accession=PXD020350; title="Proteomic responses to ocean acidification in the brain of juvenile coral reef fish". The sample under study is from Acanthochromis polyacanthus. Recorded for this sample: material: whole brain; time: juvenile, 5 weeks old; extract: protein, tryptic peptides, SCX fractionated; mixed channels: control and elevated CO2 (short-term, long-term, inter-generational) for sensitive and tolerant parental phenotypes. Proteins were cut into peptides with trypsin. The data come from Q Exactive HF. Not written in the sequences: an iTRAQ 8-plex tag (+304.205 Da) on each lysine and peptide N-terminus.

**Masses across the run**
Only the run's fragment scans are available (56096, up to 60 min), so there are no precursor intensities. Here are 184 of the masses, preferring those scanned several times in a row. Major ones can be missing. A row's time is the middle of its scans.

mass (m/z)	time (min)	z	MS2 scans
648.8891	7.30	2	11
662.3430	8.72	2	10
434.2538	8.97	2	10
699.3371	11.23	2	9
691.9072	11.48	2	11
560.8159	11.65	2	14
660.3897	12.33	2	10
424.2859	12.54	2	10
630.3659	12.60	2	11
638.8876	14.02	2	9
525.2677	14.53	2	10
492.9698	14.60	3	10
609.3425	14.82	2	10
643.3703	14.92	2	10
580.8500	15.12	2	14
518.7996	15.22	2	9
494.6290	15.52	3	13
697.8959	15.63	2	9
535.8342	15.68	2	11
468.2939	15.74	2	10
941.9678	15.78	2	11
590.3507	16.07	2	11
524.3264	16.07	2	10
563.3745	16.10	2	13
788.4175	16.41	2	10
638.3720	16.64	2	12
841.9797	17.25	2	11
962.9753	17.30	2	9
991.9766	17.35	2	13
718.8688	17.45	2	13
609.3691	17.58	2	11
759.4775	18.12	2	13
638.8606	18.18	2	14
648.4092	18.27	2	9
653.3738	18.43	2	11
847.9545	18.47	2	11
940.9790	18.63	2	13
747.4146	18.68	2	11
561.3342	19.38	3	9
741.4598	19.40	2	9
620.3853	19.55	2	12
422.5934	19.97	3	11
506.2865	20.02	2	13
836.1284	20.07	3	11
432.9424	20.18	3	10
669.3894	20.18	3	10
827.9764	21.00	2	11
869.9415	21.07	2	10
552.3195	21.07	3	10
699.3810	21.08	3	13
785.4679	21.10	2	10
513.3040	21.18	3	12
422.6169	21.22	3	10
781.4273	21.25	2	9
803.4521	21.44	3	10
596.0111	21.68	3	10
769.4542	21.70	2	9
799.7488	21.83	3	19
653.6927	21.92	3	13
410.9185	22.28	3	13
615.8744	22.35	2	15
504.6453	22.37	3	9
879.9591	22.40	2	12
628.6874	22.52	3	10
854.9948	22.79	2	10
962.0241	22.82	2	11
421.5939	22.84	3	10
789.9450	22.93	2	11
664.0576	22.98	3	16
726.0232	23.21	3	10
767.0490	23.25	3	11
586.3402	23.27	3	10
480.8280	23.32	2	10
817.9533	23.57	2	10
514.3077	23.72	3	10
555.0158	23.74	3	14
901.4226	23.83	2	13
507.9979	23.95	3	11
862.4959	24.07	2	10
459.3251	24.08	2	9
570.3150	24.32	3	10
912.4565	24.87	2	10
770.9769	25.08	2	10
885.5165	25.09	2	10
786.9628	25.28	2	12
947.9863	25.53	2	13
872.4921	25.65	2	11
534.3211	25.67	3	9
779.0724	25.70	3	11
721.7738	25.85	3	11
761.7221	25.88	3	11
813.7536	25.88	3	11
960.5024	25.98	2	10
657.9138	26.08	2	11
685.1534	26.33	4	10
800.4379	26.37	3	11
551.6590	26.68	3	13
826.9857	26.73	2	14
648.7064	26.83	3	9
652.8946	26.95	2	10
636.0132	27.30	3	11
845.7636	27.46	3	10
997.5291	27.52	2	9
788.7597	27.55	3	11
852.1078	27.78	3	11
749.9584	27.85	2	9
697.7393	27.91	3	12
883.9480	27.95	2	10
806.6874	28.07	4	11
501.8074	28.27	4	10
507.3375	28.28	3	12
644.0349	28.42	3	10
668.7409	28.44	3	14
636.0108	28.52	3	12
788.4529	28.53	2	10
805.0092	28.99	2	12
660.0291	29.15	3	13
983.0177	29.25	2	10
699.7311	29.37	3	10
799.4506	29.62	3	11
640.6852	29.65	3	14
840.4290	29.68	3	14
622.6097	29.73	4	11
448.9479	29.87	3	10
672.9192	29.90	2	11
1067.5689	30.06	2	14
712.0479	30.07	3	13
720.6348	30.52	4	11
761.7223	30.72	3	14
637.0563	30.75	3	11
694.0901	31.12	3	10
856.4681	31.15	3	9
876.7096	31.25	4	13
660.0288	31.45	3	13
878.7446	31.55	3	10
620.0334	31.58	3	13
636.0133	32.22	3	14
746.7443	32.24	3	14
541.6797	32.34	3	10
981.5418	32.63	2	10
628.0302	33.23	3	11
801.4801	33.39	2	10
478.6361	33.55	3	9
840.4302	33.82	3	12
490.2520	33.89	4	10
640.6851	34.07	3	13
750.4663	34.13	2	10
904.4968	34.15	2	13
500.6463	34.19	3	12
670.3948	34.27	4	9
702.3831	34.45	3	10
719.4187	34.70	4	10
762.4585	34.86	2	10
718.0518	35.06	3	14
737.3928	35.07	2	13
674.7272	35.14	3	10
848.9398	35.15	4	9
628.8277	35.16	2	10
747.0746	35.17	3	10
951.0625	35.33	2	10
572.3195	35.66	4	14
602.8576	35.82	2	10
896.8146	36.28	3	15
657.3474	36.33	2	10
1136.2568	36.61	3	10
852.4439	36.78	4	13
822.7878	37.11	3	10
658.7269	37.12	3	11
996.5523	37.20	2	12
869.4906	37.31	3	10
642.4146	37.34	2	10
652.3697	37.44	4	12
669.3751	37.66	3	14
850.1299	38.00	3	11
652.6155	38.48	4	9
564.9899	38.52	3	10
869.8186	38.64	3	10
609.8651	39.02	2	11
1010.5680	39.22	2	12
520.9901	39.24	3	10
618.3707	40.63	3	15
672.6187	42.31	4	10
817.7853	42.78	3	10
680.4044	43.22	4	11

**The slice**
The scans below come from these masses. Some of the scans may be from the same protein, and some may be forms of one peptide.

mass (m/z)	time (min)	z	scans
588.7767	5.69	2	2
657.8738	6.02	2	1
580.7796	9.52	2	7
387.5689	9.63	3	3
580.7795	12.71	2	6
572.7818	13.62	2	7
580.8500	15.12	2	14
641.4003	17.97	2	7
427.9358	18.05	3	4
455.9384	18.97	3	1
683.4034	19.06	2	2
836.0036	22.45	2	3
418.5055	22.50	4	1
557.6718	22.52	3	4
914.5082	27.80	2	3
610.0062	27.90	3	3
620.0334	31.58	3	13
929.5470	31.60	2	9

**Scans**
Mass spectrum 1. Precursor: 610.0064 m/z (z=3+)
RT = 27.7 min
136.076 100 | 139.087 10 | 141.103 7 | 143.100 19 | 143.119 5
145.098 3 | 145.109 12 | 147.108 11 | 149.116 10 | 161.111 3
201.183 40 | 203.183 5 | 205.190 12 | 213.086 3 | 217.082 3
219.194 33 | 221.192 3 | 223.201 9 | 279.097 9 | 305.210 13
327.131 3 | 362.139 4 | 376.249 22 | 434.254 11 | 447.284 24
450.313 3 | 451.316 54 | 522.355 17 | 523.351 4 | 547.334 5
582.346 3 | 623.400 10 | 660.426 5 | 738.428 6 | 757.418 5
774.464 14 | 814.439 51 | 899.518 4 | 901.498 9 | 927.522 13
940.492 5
Sequence: AAYFGIYDTAK - 99%
Source protein: ADP/ATP translocase (A0A3Q1G8S8)
Annotated peaks:
136.076 → imm. Y
217.082 → DT internal
279.097 → YD internal
305.210 → cleaved tag
376.249 → b1
447.284 → b2
451.316 → y1
522.355 → y2
623.400 → y3
738.428 → y4
757.418 → b4
814.439 → b5
901.498 → y5
927.522 → b6

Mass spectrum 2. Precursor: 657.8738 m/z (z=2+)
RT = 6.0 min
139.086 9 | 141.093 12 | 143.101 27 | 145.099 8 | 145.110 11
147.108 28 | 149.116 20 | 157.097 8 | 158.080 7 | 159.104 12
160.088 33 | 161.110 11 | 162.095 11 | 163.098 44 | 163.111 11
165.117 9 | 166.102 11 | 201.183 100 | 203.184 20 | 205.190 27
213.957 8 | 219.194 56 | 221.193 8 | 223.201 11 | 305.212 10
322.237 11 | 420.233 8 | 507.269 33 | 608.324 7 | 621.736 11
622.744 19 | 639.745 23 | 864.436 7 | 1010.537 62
Sequence: DSSGNVK - 35%
Source protein: Mitogen-activated protein kinase kinase kinase 22 (A0A3Q1FU51), if the peptide is right
Annotated peaks:
305.212 → cleaved tag
420.233 → b1
507.269 → b2
864.436 → b6

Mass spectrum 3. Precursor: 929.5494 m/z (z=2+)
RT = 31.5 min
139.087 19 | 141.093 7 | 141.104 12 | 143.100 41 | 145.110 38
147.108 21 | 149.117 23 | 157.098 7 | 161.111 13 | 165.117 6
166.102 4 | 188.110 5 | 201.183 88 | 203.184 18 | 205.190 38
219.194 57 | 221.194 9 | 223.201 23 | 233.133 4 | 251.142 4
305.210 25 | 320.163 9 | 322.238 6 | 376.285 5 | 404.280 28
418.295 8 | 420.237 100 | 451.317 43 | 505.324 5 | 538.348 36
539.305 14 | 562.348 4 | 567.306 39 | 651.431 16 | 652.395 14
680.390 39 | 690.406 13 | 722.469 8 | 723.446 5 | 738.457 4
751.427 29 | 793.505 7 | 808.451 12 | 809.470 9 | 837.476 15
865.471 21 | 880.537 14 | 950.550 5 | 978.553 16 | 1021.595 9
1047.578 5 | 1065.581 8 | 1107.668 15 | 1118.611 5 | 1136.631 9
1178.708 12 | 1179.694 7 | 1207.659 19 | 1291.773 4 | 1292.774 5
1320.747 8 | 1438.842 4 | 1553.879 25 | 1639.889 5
Sequence: DFLAGGISAAISK - 99%
Source protein: ADP/ATP translocase (A0A3Q1G8S8)
Annotated peaks:
305.210 → cleaved tag
420.237 → b1
451.317 → y1
538.348 → y2
539.305 → a2
567.306 → b2
651.431 → y3
652.395 → a3
680.390 → b3
722.469 → y4
751.427 → b4
793.505 → y5
808.451 → b5
837.476 → a6
865.471 → b6
880.537 → y6
978.553 → b7
1047.578 → b8-H2O
1065.581 → b8
1107.668 → y9
1118.611 → b9-H2O
1136.631 → b9
1178.708 → y10
1207.659 → b10
1291.773 → y11
1292.774 → y11 isotope
1320.747 → b11
1438.842 → y12

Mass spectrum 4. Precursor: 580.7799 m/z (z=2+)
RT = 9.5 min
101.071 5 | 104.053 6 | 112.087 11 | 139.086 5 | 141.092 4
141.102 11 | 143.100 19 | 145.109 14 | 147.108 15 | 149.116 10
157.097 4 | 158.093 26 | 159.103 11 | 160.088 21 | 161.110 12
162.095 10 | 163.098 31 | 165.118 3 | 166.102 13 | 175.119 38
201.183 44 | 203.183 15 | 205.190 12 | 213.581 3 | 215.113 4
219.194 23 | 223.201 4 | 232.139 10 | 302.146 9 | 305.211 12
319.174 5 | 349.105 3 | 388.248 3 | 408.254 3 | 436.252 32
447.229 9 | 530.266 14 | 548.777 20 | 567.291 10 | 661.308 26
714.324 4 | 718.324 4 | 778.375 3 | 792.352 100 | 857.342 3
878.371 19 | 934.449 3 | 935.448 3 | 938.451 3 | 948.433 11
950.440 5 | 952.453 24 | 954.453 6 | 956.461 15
Sequence: MMM(ox)QSGR - 95%
Source protein: ADP/ATP translocase (A0A3Q1G8S8)
Annotated peaks:
101.071 → imm. Q
104.053 → imm. M
112.087 → imm. R-NH3
158.093 → y1-NH3
175.119 → y1
215.113 → y2-NH3
232.139 → y2
302.146 → y3-NH3
305.211 → cleaved tag
319.174 → y3
408.254 → a1
436.252 → b1
447.229 → y4
530.266 → y5-CH4SO
548.777 → p-CH4SO^2
567.291 → b2
661.308 → y6-CH4SO
714.324 → b3

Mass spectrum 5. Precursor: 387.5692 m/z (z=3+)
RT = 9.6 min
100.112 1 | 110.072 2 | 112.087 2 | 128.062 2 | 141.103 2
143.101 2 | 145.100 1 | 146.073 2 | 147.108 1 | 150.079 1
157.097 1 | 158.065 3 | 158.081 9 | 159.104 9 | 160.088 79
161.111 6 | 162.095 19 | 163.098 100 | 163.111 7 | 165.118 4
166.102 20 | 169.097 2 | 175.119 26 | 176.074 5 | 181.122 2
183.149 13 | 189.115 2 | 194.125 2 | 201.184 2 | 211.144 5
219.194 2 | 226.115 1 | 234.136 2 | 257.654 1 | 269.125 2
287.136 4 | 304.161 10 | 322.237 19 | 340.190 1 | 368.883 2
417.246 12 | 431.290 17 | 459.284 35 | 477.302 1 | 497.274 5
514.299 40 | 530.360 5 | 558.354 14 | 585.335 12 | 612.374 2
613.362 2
Sequence: TAVAPIER - 99%
Source protein: ADP/ATP translocase (A0A3Q1G8S8)
Annotated peaks:
112.087 → imm. R-NH3
175.119 → y1
257.654 → y4^2
287.136 → y2-NH3
304.161 → y2
340.190 → PIE internal
417.246 → y3
459.284 → b2-H2O
477.302 → b2
497.274 → y4-NH3
514.299 → y4
558.354 → b3-H2O
585.335 → y5

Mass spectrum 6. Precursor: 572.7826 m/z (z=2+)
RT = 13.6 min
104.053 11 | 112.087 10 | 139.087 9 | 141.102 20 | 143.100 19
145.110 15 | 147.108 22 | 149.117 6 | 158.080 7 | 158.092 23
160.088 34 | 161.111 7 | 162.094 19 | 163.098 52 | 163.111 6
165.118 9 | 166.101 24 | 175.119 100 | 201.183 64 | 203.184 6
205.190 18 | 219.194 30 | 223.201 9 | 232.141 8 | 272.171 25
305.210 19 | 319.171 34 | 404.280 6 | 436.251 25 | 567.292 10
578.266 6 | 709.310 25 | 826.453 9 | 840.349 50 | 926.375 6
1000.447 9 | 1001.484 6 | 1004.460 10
Relative to scan 4, the neutral mass is about 15.99 Da lighter. The peaks in common include that scan's b1, b2, y1, y2 and y3.
Sequence: MMMQSGR - 98%
Source protein: ADP/ATP translocase (A0A3Q1G8S8)
Annotated peaks:
104.053 → imm. M
112.087 → imm. R-NH3
158.092 → y1-NH3
175.119 → y1
232.141 → y2
305.210 → cleaved tag
319.171 → y3
436.251 → b1
567.292 → b2
578.266 → y5
709.310 → y6

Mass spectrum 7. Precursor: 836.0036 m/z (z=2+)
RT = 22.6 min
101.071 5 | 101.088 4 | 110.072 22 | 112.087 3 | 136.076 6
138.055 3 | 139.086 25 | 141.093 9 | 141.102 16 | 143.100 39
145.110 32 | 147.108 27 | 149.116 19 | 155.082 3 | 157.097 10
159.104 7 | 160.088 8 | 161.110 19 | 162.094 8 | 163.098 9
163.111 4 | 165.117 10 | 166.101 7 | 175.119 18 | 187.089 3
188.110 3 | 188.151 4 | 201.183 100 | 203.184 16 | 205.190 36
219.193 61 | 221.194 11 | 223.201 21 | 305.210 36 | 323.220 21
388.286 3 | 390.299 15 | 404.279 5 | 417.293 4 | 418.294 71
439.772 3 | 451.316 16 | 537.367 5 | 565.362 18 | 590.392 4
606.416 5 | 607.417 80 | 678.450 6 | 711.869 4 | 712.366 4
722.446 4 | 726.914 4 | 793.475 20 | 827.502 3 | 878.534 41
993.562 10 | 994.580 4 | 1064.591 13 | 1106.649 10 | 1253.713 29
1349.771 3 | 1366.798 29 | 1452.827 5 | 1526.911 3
Sequence: IFLDGVDKR - 99%
Source protein: ADP/ATP translocase (A0A3Q1G8S8)
Annotated peaks:
112.087 → imm. R-NH3
175.119 → y1
305.210 → cleaved tag
390.299 → a1
418.294 → b1
439.772 → y5^2
537.367 → a2
565.362 → b2
590.392 → y2-NH3
607.417 → y2
678.450 → b3
722.446 → y3
793.475 → b4
878.534 → y5
993.562 → y6
1064.591 → b7
1106.649 → y7
1253.713 → y8

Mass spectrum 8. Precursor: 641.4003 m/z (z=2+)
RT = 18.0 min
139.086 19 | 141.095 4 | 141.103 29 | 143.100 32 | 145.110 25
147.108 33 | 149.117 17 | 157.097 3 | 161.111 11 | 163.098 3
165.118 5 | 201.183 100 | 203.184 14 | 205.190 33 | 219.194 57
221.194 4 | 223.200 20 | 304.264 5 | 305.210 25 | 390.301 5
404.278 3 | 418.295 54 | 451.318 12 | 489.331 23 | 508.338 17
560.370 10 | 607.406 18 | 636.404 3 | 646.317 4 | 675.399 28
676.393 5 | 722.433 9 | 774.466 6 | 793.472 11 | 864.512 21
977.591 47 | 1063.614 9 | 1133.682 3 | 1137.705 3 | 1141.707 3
Sequence: LAADVGK - 99%
Source protein: ADP/ATP translocase (A0A3Q1G8S8)
Annotated peaks:
305.210 → cleaved tag
390.301 → a1
418.295 → b1
451.318 → y1
489.331 → b2
508.338 → y2
560.370 → b3
607.406 → y3
675.399 → b4
722.433 → y4
774.466 → b5
793.472 → y5
864.512 → y6

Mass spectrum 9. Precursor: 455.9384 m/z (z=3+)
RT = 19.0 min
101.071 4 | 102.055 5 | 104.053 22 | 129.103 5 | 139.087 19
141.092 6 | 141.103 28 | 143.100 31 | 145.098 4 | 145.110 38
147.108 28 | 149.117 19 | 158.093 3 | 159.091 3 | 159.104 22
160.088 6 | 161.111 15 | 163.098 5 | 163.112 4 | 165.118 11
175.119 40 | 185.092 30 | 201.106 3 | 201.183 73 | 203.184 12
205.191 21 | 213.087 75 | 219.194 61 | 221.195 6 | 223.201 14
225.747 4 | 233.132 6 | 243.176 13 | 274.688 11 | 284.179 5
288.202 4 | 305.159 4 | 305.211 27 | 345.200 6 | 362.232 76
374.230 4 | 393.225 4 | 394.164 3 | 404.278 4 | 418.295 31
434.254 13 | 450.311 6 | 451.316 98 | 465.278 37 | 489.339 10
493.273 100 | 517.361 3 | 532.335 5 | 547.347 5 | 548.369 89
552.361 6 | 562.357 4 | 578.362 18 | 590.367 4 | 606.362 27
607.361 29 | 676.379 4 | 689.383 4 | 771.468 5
Sequence: GMLPDPK - 90%
Source protein: ADP/ATP translocase (A0A3Q1G8S8)
Annotated peaks:
104.053 → imm. M
274.688 → y2^2
305.211 → cleaved tag
362.232 → b1
451.316 → y1
465.278 → a2
493.273 → b2
548.369 → y2
578.362 → a3
606.362 → b3

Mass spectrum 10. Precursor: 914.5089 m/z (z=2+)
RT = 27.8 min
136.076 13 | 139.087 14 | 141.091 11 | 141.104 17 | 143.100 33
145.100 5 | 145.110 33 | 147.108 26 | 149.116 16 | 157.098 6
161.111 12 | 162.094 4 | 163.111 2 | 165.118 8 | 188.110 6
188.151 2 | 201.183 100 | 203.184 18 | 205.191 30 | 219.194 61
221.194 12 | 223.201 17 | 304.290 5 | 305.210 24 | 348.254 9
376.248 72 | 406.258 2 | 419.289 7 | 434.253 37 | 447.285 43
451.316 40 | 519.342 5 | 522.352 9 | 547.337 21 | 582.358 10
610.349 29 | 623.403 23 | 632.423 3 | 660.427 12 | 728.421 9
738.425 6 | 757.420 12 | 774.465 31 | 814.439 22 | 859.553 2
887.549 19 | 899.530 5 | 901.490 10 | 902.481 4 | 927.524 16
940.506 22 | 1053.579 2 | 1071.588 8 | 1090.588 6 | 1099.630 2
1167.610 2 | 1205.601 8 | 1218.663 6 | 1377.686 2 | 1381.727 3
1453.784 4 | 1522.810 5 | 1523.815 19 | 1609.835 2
The same neutral mass as scan 1, at another charge and at about the same time. Shared peaks include that scan's b4, b5, b6, y1, y2, y3, y4 and y5.
Sequence: AAYFGIYDTAK - 99%
Source protein: ADP/ATP translocase (A0A3Q1G8S8)
Annotated peaks:
136.076 → imm. Y
305.210 → cleaved tag
348.254 → a1
376.248 → b1
419.289 → a2
447.285 → b2
451.316 → y1
522.352 → y2
582.358 → a3
610.349 → b3
623.403 → y3
738.425 → y4
757.420 → b4
814.439 → b5
899.530 → a6
901.490 → y5
927.524 → b6
1053.579 → y7-H2O
1071.588 → y7
1090.588 → b7
1205.601 → b8
1218.663 → y8
1377.686 → b10
1381.727 → y9

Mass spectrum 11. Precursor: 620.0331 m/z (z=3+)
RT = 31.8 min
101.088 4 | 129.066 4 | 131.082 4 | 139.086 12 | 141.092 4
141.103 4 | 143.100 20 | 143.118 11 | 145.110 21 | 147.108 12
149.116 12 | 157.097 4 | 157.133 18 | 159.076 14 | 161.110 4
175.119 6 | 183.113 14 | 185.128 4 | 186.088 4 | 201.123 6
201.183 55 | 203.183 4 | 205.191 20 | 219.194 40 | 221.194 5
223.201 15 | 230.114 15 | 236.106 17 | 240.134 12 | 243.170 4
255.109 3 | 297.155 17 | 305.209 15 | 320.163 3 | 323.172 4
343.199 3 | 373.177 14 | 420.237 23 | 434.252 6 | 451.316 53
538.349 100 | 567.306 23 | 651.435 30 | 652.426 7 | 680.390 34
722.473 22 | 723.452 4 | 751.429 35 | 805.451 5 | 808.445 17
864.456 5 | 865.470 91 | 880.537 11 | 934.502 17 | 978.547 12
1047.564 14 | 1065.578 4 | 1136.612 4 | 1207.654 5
Same neutral mass as scan 3, in a different charge state and at about the same time. Shared peaks include scan 3's b8, b9, b10, y1, y2, y3, y4 and y6.
Sequence: DFLAGGISAAISK - 99%
Source protein: ADP/ATP translocase (A0A3Q1G8S8)
Annotated peaks:
129.066 → AG internal
131.082 → SA-CO internal
157.133 → LA-CO internal
159.076 → SA internal
183.113 → IS-H2O internal
185.128 → LA internal
186.088 → AGG internal
201.123 → IS internal
230.114 → SAA internal
305.209 → cleaved tag
343.199 → ISAA internal
420.237 → b1
451.316 → y1
538.349 → y2
567.306 → b2
651.435 → y3
680.390 → b3
722.473 → y4
751.429 → b4
808.445 → b5
865.470 → b6
880.537 → y6
978.547 → b7
1047.564 → b8-H2O
1065.578 → b8
1136.612 → b9
1207.654 → b10

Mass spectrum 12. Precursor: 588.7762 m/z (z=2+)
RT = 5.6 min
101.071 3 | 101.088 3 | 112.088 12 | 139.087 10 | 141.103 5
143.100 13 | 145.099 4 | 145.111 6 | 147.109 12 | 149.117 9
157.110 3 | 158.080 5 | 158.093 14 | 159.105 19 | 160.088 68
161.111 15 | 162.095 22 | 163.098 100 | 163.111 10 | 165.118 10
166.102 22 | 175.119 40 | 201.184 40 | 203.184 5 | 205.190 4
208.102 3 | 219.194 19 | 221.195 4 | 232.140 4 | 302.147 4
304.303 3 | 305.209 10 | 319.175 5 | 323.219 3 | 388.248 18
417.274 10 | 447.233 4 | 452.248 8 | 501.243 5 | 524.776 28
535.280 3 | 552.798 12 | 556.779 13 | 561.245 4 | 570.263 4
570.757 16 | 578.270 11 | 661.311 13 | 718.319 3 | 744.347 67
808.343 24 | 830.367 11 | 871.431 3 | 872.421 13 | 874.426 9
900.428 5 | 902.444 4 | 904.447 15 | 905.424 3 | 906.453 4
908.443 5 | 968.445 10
Against scan 4, this peptide measures about 15.99 Da heavier. Shared peaks include that scan's y1, y2, y3 and y4. Moved by the same mass: scan 4's b1 to 452.248.
Sequence: M(ox)M(ox)MQSGR - 90%
Source protein: ADP/ATP translocase (A0A3Q1G8S8)
Annotated peaks:
101.071 → imm. Q
112.088 → imm. R-NH3
157.110 → y1-H2O
158.093 → y1-NH3
175.119 → y1
232.140 → y2
302.147 → y3-NH3
319.175 → y3
447.233 → y4
452.248 → b1
556.779 → p-CH4SO^2
561.245 → y5-NH3
578.270 → y5
661.311 → y6-CH4SO

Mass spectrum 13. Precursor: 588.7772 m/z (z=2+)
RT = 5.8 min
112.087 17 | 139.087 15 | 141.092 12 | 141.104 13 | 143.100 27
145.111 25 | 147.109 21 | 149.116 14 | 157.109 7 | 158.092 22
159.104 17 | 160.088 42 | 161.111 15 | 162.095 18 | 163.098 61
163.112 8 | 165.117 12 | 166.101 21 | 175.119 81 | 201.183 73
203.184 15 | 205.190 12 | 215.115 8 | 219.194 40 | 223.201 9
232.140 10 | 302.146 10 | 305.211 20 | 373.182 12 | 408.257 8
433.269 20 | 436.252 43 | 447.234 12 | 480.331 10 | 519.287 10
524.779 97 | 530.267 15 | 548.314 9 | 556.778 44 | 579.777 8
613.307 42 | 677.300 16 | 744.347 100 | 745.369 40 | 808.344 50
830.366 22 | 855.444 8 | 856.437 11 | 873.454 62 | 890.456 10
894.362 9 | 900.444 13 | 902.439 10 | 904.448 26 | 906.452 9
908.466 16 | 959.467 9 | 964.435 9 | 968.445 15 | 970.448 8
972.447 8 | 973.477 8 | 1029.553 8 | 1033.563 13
The same precursor as scan 12 and at about the same time. A modification may sit on another residue here, which would move the fragments between the two sites. Shared peaks include that scan's y1, y2 and y4.
Sequence: MM(ox)M(ox)QSGR - 85%
Source protein: ADP/ATP translocase (A0A3Q1G8S8)
Annotated peaks:
112.087 → imm. R-NH3
157.109 → y1-H2O
158.092 → y1-NH3
175.119 → y1
215.115 → y2-NH3
232.140 → y2
302.146 → y3-NH3
305.211 → cleaved tag
408.257 → a1
436.252 → b1
447.234 → y4
519.287 → b2-CH4SO
530.267 → y5-CH4SO
556.778 → p-CH4SO^2
579.777 → p-H2O^2
677.300 → y6-CH4SO

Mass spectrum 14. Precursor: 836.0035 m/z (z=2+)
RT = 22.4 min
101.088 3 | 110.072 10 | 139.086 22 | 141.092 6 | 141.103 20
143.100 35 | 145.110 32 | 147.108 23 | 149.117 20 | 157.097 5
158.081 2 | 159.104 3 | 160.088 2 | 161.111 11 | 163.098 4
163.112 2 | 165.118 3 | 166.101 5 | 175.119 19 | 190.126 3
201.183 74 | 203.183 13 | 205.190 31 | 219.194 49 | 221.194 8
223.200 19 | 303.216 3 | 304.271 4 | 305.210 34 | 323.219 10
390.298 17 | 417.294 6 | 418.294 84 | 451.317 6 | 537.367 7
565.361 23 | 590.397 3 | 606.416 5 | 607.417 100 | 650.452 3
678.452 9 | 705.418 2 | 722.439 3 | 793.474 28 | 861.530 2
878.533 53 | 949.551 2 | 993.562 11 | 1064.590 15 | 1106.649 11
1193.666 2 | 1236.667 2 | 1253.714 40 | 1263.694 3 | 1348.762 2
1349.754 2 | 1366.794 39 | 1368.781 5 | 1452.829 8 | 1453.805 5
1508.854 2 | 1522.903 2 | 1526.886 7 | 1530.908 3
Same precursor as scan 7 and at about the same time. Shared peaks include that scan's b7, y1, y2, y3, y5, y6, y7 and y8.
Sequence: IFLDGVDKR - 99%
Source protein: ADP/ATP translocase (A0A3Q1G8S8)
Annotated peaks:
157.097 → GV internal
175.119 → y1
305.210 → cleaved tag
390.298 → a1
418.294 → b1
537.367 → a2
565.361 → b2
590.397 → y2-NH3
607.417 → y2
650.452 → a3
678.452 → b3
705.418 → y3-NH3
722.439 → y3
793.474 → b4
878.533 → y5
949.551 → b6
993.562 → y6
1064.590 → b7
1106.649 → y7
1236.667 → y8-NH3
1253.714 → y8

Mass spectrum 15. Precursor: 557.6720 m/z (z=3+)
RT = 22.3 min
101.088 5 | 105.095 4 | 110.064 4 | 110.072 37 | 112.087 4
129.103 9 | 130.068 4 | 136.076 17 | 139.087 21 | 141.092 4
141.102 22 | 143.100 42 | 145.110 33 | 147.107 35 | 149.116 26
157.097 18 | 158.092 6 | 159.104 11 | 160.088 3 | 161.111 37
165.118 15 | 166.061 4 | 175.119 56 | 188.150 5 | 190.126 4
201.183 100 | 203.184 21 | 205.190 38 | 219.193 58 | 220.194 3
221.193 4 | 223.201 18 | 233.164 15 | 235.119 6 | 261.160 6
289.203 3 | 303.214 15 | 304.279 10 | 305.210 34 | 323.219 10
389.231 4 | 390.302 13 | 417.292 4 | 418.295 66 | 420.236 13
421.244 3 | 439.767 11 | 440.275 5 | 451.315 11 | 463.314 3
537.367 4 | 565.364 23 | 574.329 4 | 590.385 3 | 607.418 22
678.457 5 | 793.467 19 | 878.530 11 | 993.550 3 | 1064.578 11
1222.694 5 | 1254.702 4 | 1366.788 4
The same neutral mass as scan 7, at another charge and at about the same time. The peaks in common include scan 7's b3, b4, b7, y1, y2, y5, y5^2 and y6.
Sequence: IFLDGVDKR - 99%
Source protein: ADP/ATP translocase (A0A3Q1G8S8)
Annotated peaks:
112.087 → imm. R-NH3
158.092 → y1-NH3
175.119 → y1
305.210 → cleaved tag
390.302 → a1
418.295 → b1
439.767 → y5^2
537.367 → a2
565.364 → b2
590.385 → y2-NH3
607.418 → y2
678.457 → b3
793.467 → b4
878.530 → y5
993.550 → y6
1064.578 → b7

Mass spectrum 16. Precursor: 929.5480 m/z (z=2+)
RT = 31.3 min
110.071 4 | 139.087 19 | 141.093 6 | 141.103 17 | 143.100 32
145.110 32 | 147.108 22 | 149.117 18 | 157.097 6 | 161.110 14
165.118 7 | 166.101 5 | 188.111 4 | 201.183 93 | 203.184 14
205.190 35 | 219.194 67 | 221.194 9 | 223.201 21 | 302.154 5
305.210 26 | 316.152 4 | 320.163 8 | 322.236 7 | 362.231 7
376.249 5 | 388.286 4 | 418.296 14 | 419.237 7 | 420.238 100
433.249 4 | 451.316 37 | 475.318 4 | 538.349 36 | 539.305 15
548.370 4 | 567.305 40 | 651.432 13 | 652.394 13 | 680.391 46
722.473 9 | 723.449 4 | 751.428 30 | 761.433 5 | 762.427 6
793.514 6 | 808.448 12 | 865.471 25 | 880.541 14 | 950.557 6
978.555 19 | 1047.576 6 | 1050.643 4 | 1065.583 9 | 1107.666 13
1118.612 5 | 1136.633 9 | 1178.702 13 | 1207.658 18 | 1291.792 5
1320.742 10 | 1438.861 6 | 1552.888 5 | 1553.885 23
Same precursor as scan 3 and at about the same time. The peaks in common include that scan's y3, y4, y5, y6, y9, y10, y11 and y12.
Sequence: DFLAGGISAAISK - 99%
Source protein: ADP/ATP translocase (A0A3Q1G8S8)
Annotated peaks:
305.210 → cleaved tag
420.238 → b1
451.316 → y1
538.349 → y2
567.305 → b2
651.432 → y3
652.394 → a3
680.391 → b3
722.473 → y4
751.428 → b4
793.514 → y5
808.448 → b5
865.471 → b6
880.541 → y6
950.557 → a7
978.555 → b7
1047.576 → b8-H2O
1050.643 → y8
1065.583 → b8
1107.666 → y9
1118.612 → b9-H2O
1136.633 → b9
1178.702 → y10
1207.658 → b10
1291.792 → y11
1320.742 → b11
1438.861 → y12

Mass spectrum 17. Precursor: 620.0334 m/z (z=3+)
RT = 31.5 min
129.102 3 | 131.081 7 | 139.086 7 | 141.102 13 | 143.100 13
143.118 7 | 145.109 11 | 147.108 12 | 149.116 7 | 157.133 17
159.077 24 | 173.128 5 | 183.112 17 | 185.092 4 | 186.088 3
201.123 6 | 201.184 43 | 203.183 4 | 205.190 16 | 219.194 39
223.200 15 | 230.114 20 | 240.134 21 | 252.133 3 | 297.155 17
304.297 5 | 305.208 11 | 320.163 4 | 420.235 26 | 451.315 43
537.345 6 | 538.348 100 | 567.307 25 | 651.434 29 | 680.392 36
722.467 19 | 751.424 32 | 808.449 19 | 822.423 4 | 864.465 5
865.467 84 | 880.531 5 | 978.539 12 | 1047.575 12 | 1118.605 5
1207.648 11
Same precursor as scan 11 and at about the same time. Shared peaks include scan 11's b6, b7, b10, y1, y2, y3, y4 and y6.
Sequence: DFLAGGISAAISK - 99%
Source protein: ADP/ATP translocase (A0A3Q1G8S8)
Annotated peaks:
131.081 → SA-CO internal
159.077 → SA internal
173.128 → IS-CO internal
183.112 → IS-H2O internal
186.088 → AGG internal
201.123 → IS internal
230.114 → SAA internal
420.235 → b1
451.315 → y1
538.348 → y2
567.307 → b2
651.434 → y3
680.392 → b3
722.467 → y4
751.424 → b4
808.449 → b5
865.467 → b6
880.531 → y6
978.539 → b7
1047.575 → b8-H2O
1118.605 → b9-H2O
1207.648 → b10

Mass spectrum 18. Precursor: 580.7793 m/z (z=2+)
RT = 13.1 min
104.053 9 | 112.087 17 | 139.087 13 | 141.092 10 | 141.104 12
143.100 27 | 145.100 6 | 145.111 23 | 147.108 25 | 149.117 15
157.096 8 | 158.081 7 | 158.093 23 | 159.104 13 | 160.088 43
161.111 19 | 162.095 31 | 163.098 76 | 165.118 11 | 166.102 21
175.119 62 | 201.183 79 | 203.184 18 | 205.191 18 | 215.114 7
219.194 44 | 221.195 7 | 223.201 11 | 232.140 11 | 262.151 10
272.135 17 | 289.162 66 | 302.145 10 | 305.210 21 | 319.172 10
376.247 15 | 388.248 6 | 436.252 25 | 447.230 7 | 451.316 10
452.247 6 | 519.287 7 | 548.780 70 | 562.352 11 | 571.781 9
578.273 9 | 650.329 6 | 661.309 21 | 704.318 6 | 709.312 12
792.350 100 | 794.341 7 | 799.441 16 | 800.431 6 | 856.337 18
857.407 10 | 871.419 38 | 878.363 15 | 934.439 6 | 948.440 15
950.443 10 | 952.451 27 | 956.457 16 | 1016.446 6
Same precursor as scan 4, but 4 min later. A modification may sit on another residue here, which would move the fragments between the two sites. Recurring here: that scan's y1, y2, y3 and y4.
Sequence: M(ox)MMQSGR - 85%; else MM(ox)MQSGR - 5%
Positional isomers that this scan does not fully resolve.
Source protein: ADP/ATP translocase (A0A3Q1G8S8)
Annotated peaks, taking the likeliest candidate:
104.053 → imm. M
112.087 → imm. R-NH3
158.093 → y1-NH3
175.119 → y1
215.114 → y2-NH3
232.140 → y2
302.145 → y3-NH3
305.210 → cleaved tag
319.172 → y3
447.230 → y4
452.247 → b1
519.287 → b2-CH4SO
548.780 → p-CH4SO^2
578.273 → y5
650.329 → b3-CH4SO
709.312 → y6

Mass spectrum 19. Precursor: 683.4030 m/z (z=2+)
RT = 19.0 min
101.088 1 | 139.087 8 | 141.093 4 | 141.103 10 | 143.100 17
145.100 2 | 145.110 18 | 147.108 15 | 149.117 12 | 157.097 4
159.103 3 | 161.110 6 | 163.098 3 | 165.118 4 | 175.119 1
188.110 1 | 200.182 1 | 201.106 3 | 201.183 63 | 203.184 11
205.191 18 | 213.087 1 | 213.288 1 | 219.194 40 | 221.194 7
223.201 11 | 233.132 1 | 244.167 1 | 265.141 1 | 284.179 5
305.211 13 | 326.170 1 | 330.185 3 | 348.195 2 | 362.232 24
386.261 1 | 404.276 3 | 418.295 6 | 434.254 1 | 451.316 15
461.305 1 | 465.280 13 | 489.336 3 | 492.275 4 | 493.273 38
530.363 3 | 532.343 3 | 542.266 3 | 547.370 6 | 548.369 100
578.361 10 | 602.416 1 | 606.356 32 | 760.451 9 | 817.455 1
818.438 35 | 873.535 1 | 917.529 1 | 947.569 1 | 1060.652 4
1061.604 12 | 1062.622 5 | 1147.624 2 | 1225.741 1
The same neutral mass as scan 9, in a different charge state and at about the same time. The peaks in common include that scan's b1, b2, b3, y1 and y2.
Sequence: GMLPDPK - 98%
Source protein: ADP/ATP translocase (A0A3Q1G8S8)
Annotated peaks:
213.087 → PD internal
305.211 → cleaved tag
326.170 → LPD internal
362.232 → b1
451.316 → y1
465.280 → a2
493.273 → b2
548.369 → y2
578.361 → a3
606.356 → b3
760.451 → y4
818.438 → b5
873.535 → y5

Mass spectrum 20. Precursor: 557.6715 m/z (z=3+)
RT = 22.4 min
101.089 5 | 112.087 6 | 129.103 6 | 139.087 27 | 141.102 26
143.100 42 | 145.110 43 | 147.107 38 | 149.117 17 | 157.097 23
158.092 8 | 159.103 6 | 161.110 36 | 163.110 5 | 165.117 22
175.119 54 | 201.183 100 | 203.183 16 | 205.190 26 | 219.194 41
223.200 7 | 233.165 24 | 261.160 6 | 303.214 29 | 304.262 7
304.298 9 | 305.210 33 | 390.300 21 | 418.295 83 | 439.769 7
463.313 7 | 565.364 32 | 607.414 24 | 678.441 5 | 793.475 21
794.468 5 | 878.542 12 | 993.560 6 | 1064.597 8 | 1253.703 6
Same neutral mass as scan 7, in a different charge state and at about the same time. Recurring here: that scan's b4, b7, y1, y2, y5, y5^2, y6 and y8.
Sequence: IFLDGVDKR - 99%
Source protein: ADP/ATP translocase (A0A3Q1G8S8)
Annotated peaks:
112.087 → imm. R-NH3
158.092 → y1-NH3
175.119 → y1
305.210 → cleaved tag
390.300 → a1
418.295 → b1
439.769 → y5^2
565.364 → b2
607.414 → y2
678.441 → b3
793.475 → b4
878.542 → y5
993.560 → y6
1064.597 → b7
1253.703 → y8

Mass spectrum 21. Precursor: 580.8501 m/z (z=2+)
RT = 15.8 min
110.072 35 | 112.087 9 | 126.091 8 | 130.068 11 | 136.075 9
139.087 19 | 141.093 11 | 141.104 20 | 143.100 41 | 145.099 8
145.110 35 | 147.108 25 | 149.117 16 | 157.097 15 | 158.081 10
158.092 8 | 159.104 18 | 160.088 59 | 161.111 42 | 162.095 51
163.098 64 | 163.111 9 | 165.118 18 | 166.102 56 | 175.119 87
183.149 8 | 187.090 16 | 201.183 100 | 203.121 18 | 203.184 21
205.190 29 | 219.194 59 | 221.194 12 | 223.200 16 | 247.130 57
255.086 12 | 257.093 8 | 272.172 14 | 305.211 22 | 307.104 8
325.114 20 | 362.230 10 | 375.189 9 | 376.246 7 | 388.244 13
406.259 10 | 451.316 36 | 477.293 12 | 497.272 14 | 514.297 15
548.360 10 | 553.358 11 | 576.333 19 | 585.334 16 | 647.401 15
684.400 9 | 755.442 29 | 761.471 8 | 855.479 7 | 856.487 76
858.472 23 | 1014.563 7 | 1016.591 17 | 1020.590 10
The same neutral mass as scan 5, in a different charge state, but 6 min later. Shared peaks include scan 5's b2, y1, y4 and y5.
Sequence: TAVAPIER - 99%
Source protein: ADP/ATP translocase (A0A3Q1G8S8)
Annotated peaks:
112.087 → imm. R-NH3
158.092 → y1-NH3
175.119 → y1
305.211 → cleaved tag
406.259 → b1
477.293 → b2
497.272 → y4-NH3
514.297 → y4
585.334 → y5
647.401 → b4
684.400 → y6
755.442 → y7

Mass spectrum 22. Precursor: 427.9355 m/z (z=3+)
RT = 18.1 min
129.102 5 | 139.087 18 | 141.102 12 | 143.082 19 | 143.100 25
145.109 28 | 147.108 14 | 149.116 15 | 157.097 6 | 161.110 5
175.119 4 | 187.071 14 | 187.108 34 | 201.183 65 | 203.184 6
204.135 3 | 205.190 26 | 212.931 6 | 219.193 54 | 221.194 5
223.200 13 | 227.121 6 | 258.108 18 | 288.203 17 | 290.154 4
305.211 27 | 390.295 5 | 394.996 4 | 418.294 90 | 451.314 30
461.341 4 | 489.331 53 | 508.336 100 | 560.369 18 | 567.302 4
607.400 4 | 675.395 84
The same neutral mass as scan 8, at another charge and at about the same time. Recurring here: scan 8's b1, b2, b3, b4, y1, y2 and y3.
Sequence: LAADVGK - 99%
Source protein: ADP/ATP translocase (A0A3Q1G8S8)
Annotated peaks:
129.102 → VG-CO internal
143.082 → AA internal
157.097 → VG internal
187.071 → AD internal
258.108 → AAD internal
305.211 → cleaved tag
390.295 → a1
418.294 → b1
451.314 → y1
461.341 → a2
489.331 → b2
508.336 → y2
560.369 → b3
607.400 → y3
675.395 → b4

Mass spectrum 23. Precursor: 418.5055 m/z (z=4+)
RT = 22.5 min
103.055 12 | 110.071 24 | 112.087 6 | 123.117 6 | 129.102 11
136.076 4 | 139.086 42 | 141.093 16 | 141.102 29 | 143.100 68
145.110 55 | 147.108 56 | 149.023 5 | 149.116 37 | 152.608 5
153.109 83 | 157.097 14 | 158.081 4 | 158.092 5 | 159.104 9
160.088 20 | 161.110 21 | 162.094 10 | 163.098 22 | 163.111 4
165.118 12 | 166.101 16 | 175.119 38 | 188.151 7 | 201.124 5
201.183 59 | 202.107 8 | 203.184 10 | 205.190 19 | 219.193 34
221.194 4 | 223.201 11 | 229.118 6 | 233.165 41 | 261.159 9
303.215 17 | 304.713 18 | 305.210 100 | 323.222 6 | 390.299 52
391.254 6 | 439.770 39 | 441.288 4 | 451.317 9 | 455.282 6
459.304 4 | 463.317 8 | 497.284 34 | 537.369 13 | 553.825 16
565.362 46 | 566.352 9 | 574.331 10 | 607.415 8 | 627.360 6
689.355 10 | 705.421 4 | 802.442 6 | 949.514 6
The same neutral mass as scan 20, in a different charge state and at about the same time. Recurring here: that scan's b2, y1, y2 and y5^2.
Sequence: IFLDGVDKR - 99%
Source protein: ADP/ATP translocase (A0A3Q1G8S8)
Annotated peaks:
112.087 → imm. R-NH3
158.092 → y1-NH3
175.119 → y1
305.210 → cleaved tag
390.299 → a1
439.770 → y5^2
497.284 → y6^2
537.369 → a2
553.825 → y7^2
565.362 → b2
607.415 → y2
627.360 → y8^2
705.421 → y3-NH3

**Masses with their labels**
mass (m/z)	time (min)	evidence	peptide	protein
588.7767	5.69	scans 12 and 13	M(ox)M(ox)MQSGR	ADP/ATP translocase (A0A3Q1G8S8)
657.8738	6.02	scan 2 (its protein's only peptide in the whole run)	DSSGNVK (only a guess)	Mitogen-activated protein kinase kinase kinase 22 (A0A3Q1FU51), if the peptide is right (rests on one peptide)
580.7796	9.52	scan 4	MMM(ox)QSGR	ADP/ATP translocase (A0A3Q1G8S8)
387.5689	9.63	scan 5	TAVAPIER	ADP/ATP translocase (A0A3Q1G8S8)
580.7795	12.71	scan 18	M(ox)MMQSGR (site uncertain)	ADP/ATP translocase (A0A3Q1G8S8)
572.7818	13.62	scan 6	MMMQSGR	ADP/ATP translocase (A0A3Q1G8S8)
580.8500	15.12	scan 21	TAVAPIER	ADP/ATP translocase (A0A3Q1G8S8)
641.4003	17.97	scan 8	LAADVGK	ADP/ATP translocase (A0A3Q1G8S8)
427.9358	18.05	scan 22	LAADVGK	ADP/ATP translocase (A0A3Q1G8S8)
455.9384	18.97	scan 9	GMLPDPK	ADP/ATP translocase (A0A3Q1G8S8)
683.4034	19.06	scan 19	GMLPDPK	ADP/ATP translocase (A0A3Q1G8S8)
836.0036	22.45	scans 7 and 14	IFLDGVDKR	ADP/ATP translocase (A0A3Q1G8S8)
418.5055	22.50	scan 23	IFLDGVDKR	ADP/ATP translocase (A0A3Q1G8S8)
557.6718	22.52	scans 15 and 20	IFLDGVDKR	ADP/ATP translocase (A0A3Q1G8S8)
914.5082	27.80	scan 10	AAYFGIYDTAK	ADP/ATP translocase (A0A3Q1G8S8)
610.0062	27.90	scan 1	AAYFGIYDTAK	ADP/ATP translocase (A0A3Q1G8S8)
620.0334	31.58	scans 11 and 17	DFLAGGISAAISK	ADP/ATP translocase (A0A3Q1G8S8)
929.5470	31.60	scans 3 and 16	DFLAGGISAAISK	ADP/ATP translocase (A0A3Q1G8S8)

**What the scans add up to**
- Scans 1, 3, 4, 5, 6, 7, 8, 9, 10, 11, 12, 13, 14, 15, 16, 17, 18, 19, 20, 21, 22 and 23: 7 peptides of ADP/ATP translocase (A0A3Q1G8S8). These scans cover residues 11-31, 98-106, 141-147, 189-206 and 238-244 of its 298 residues.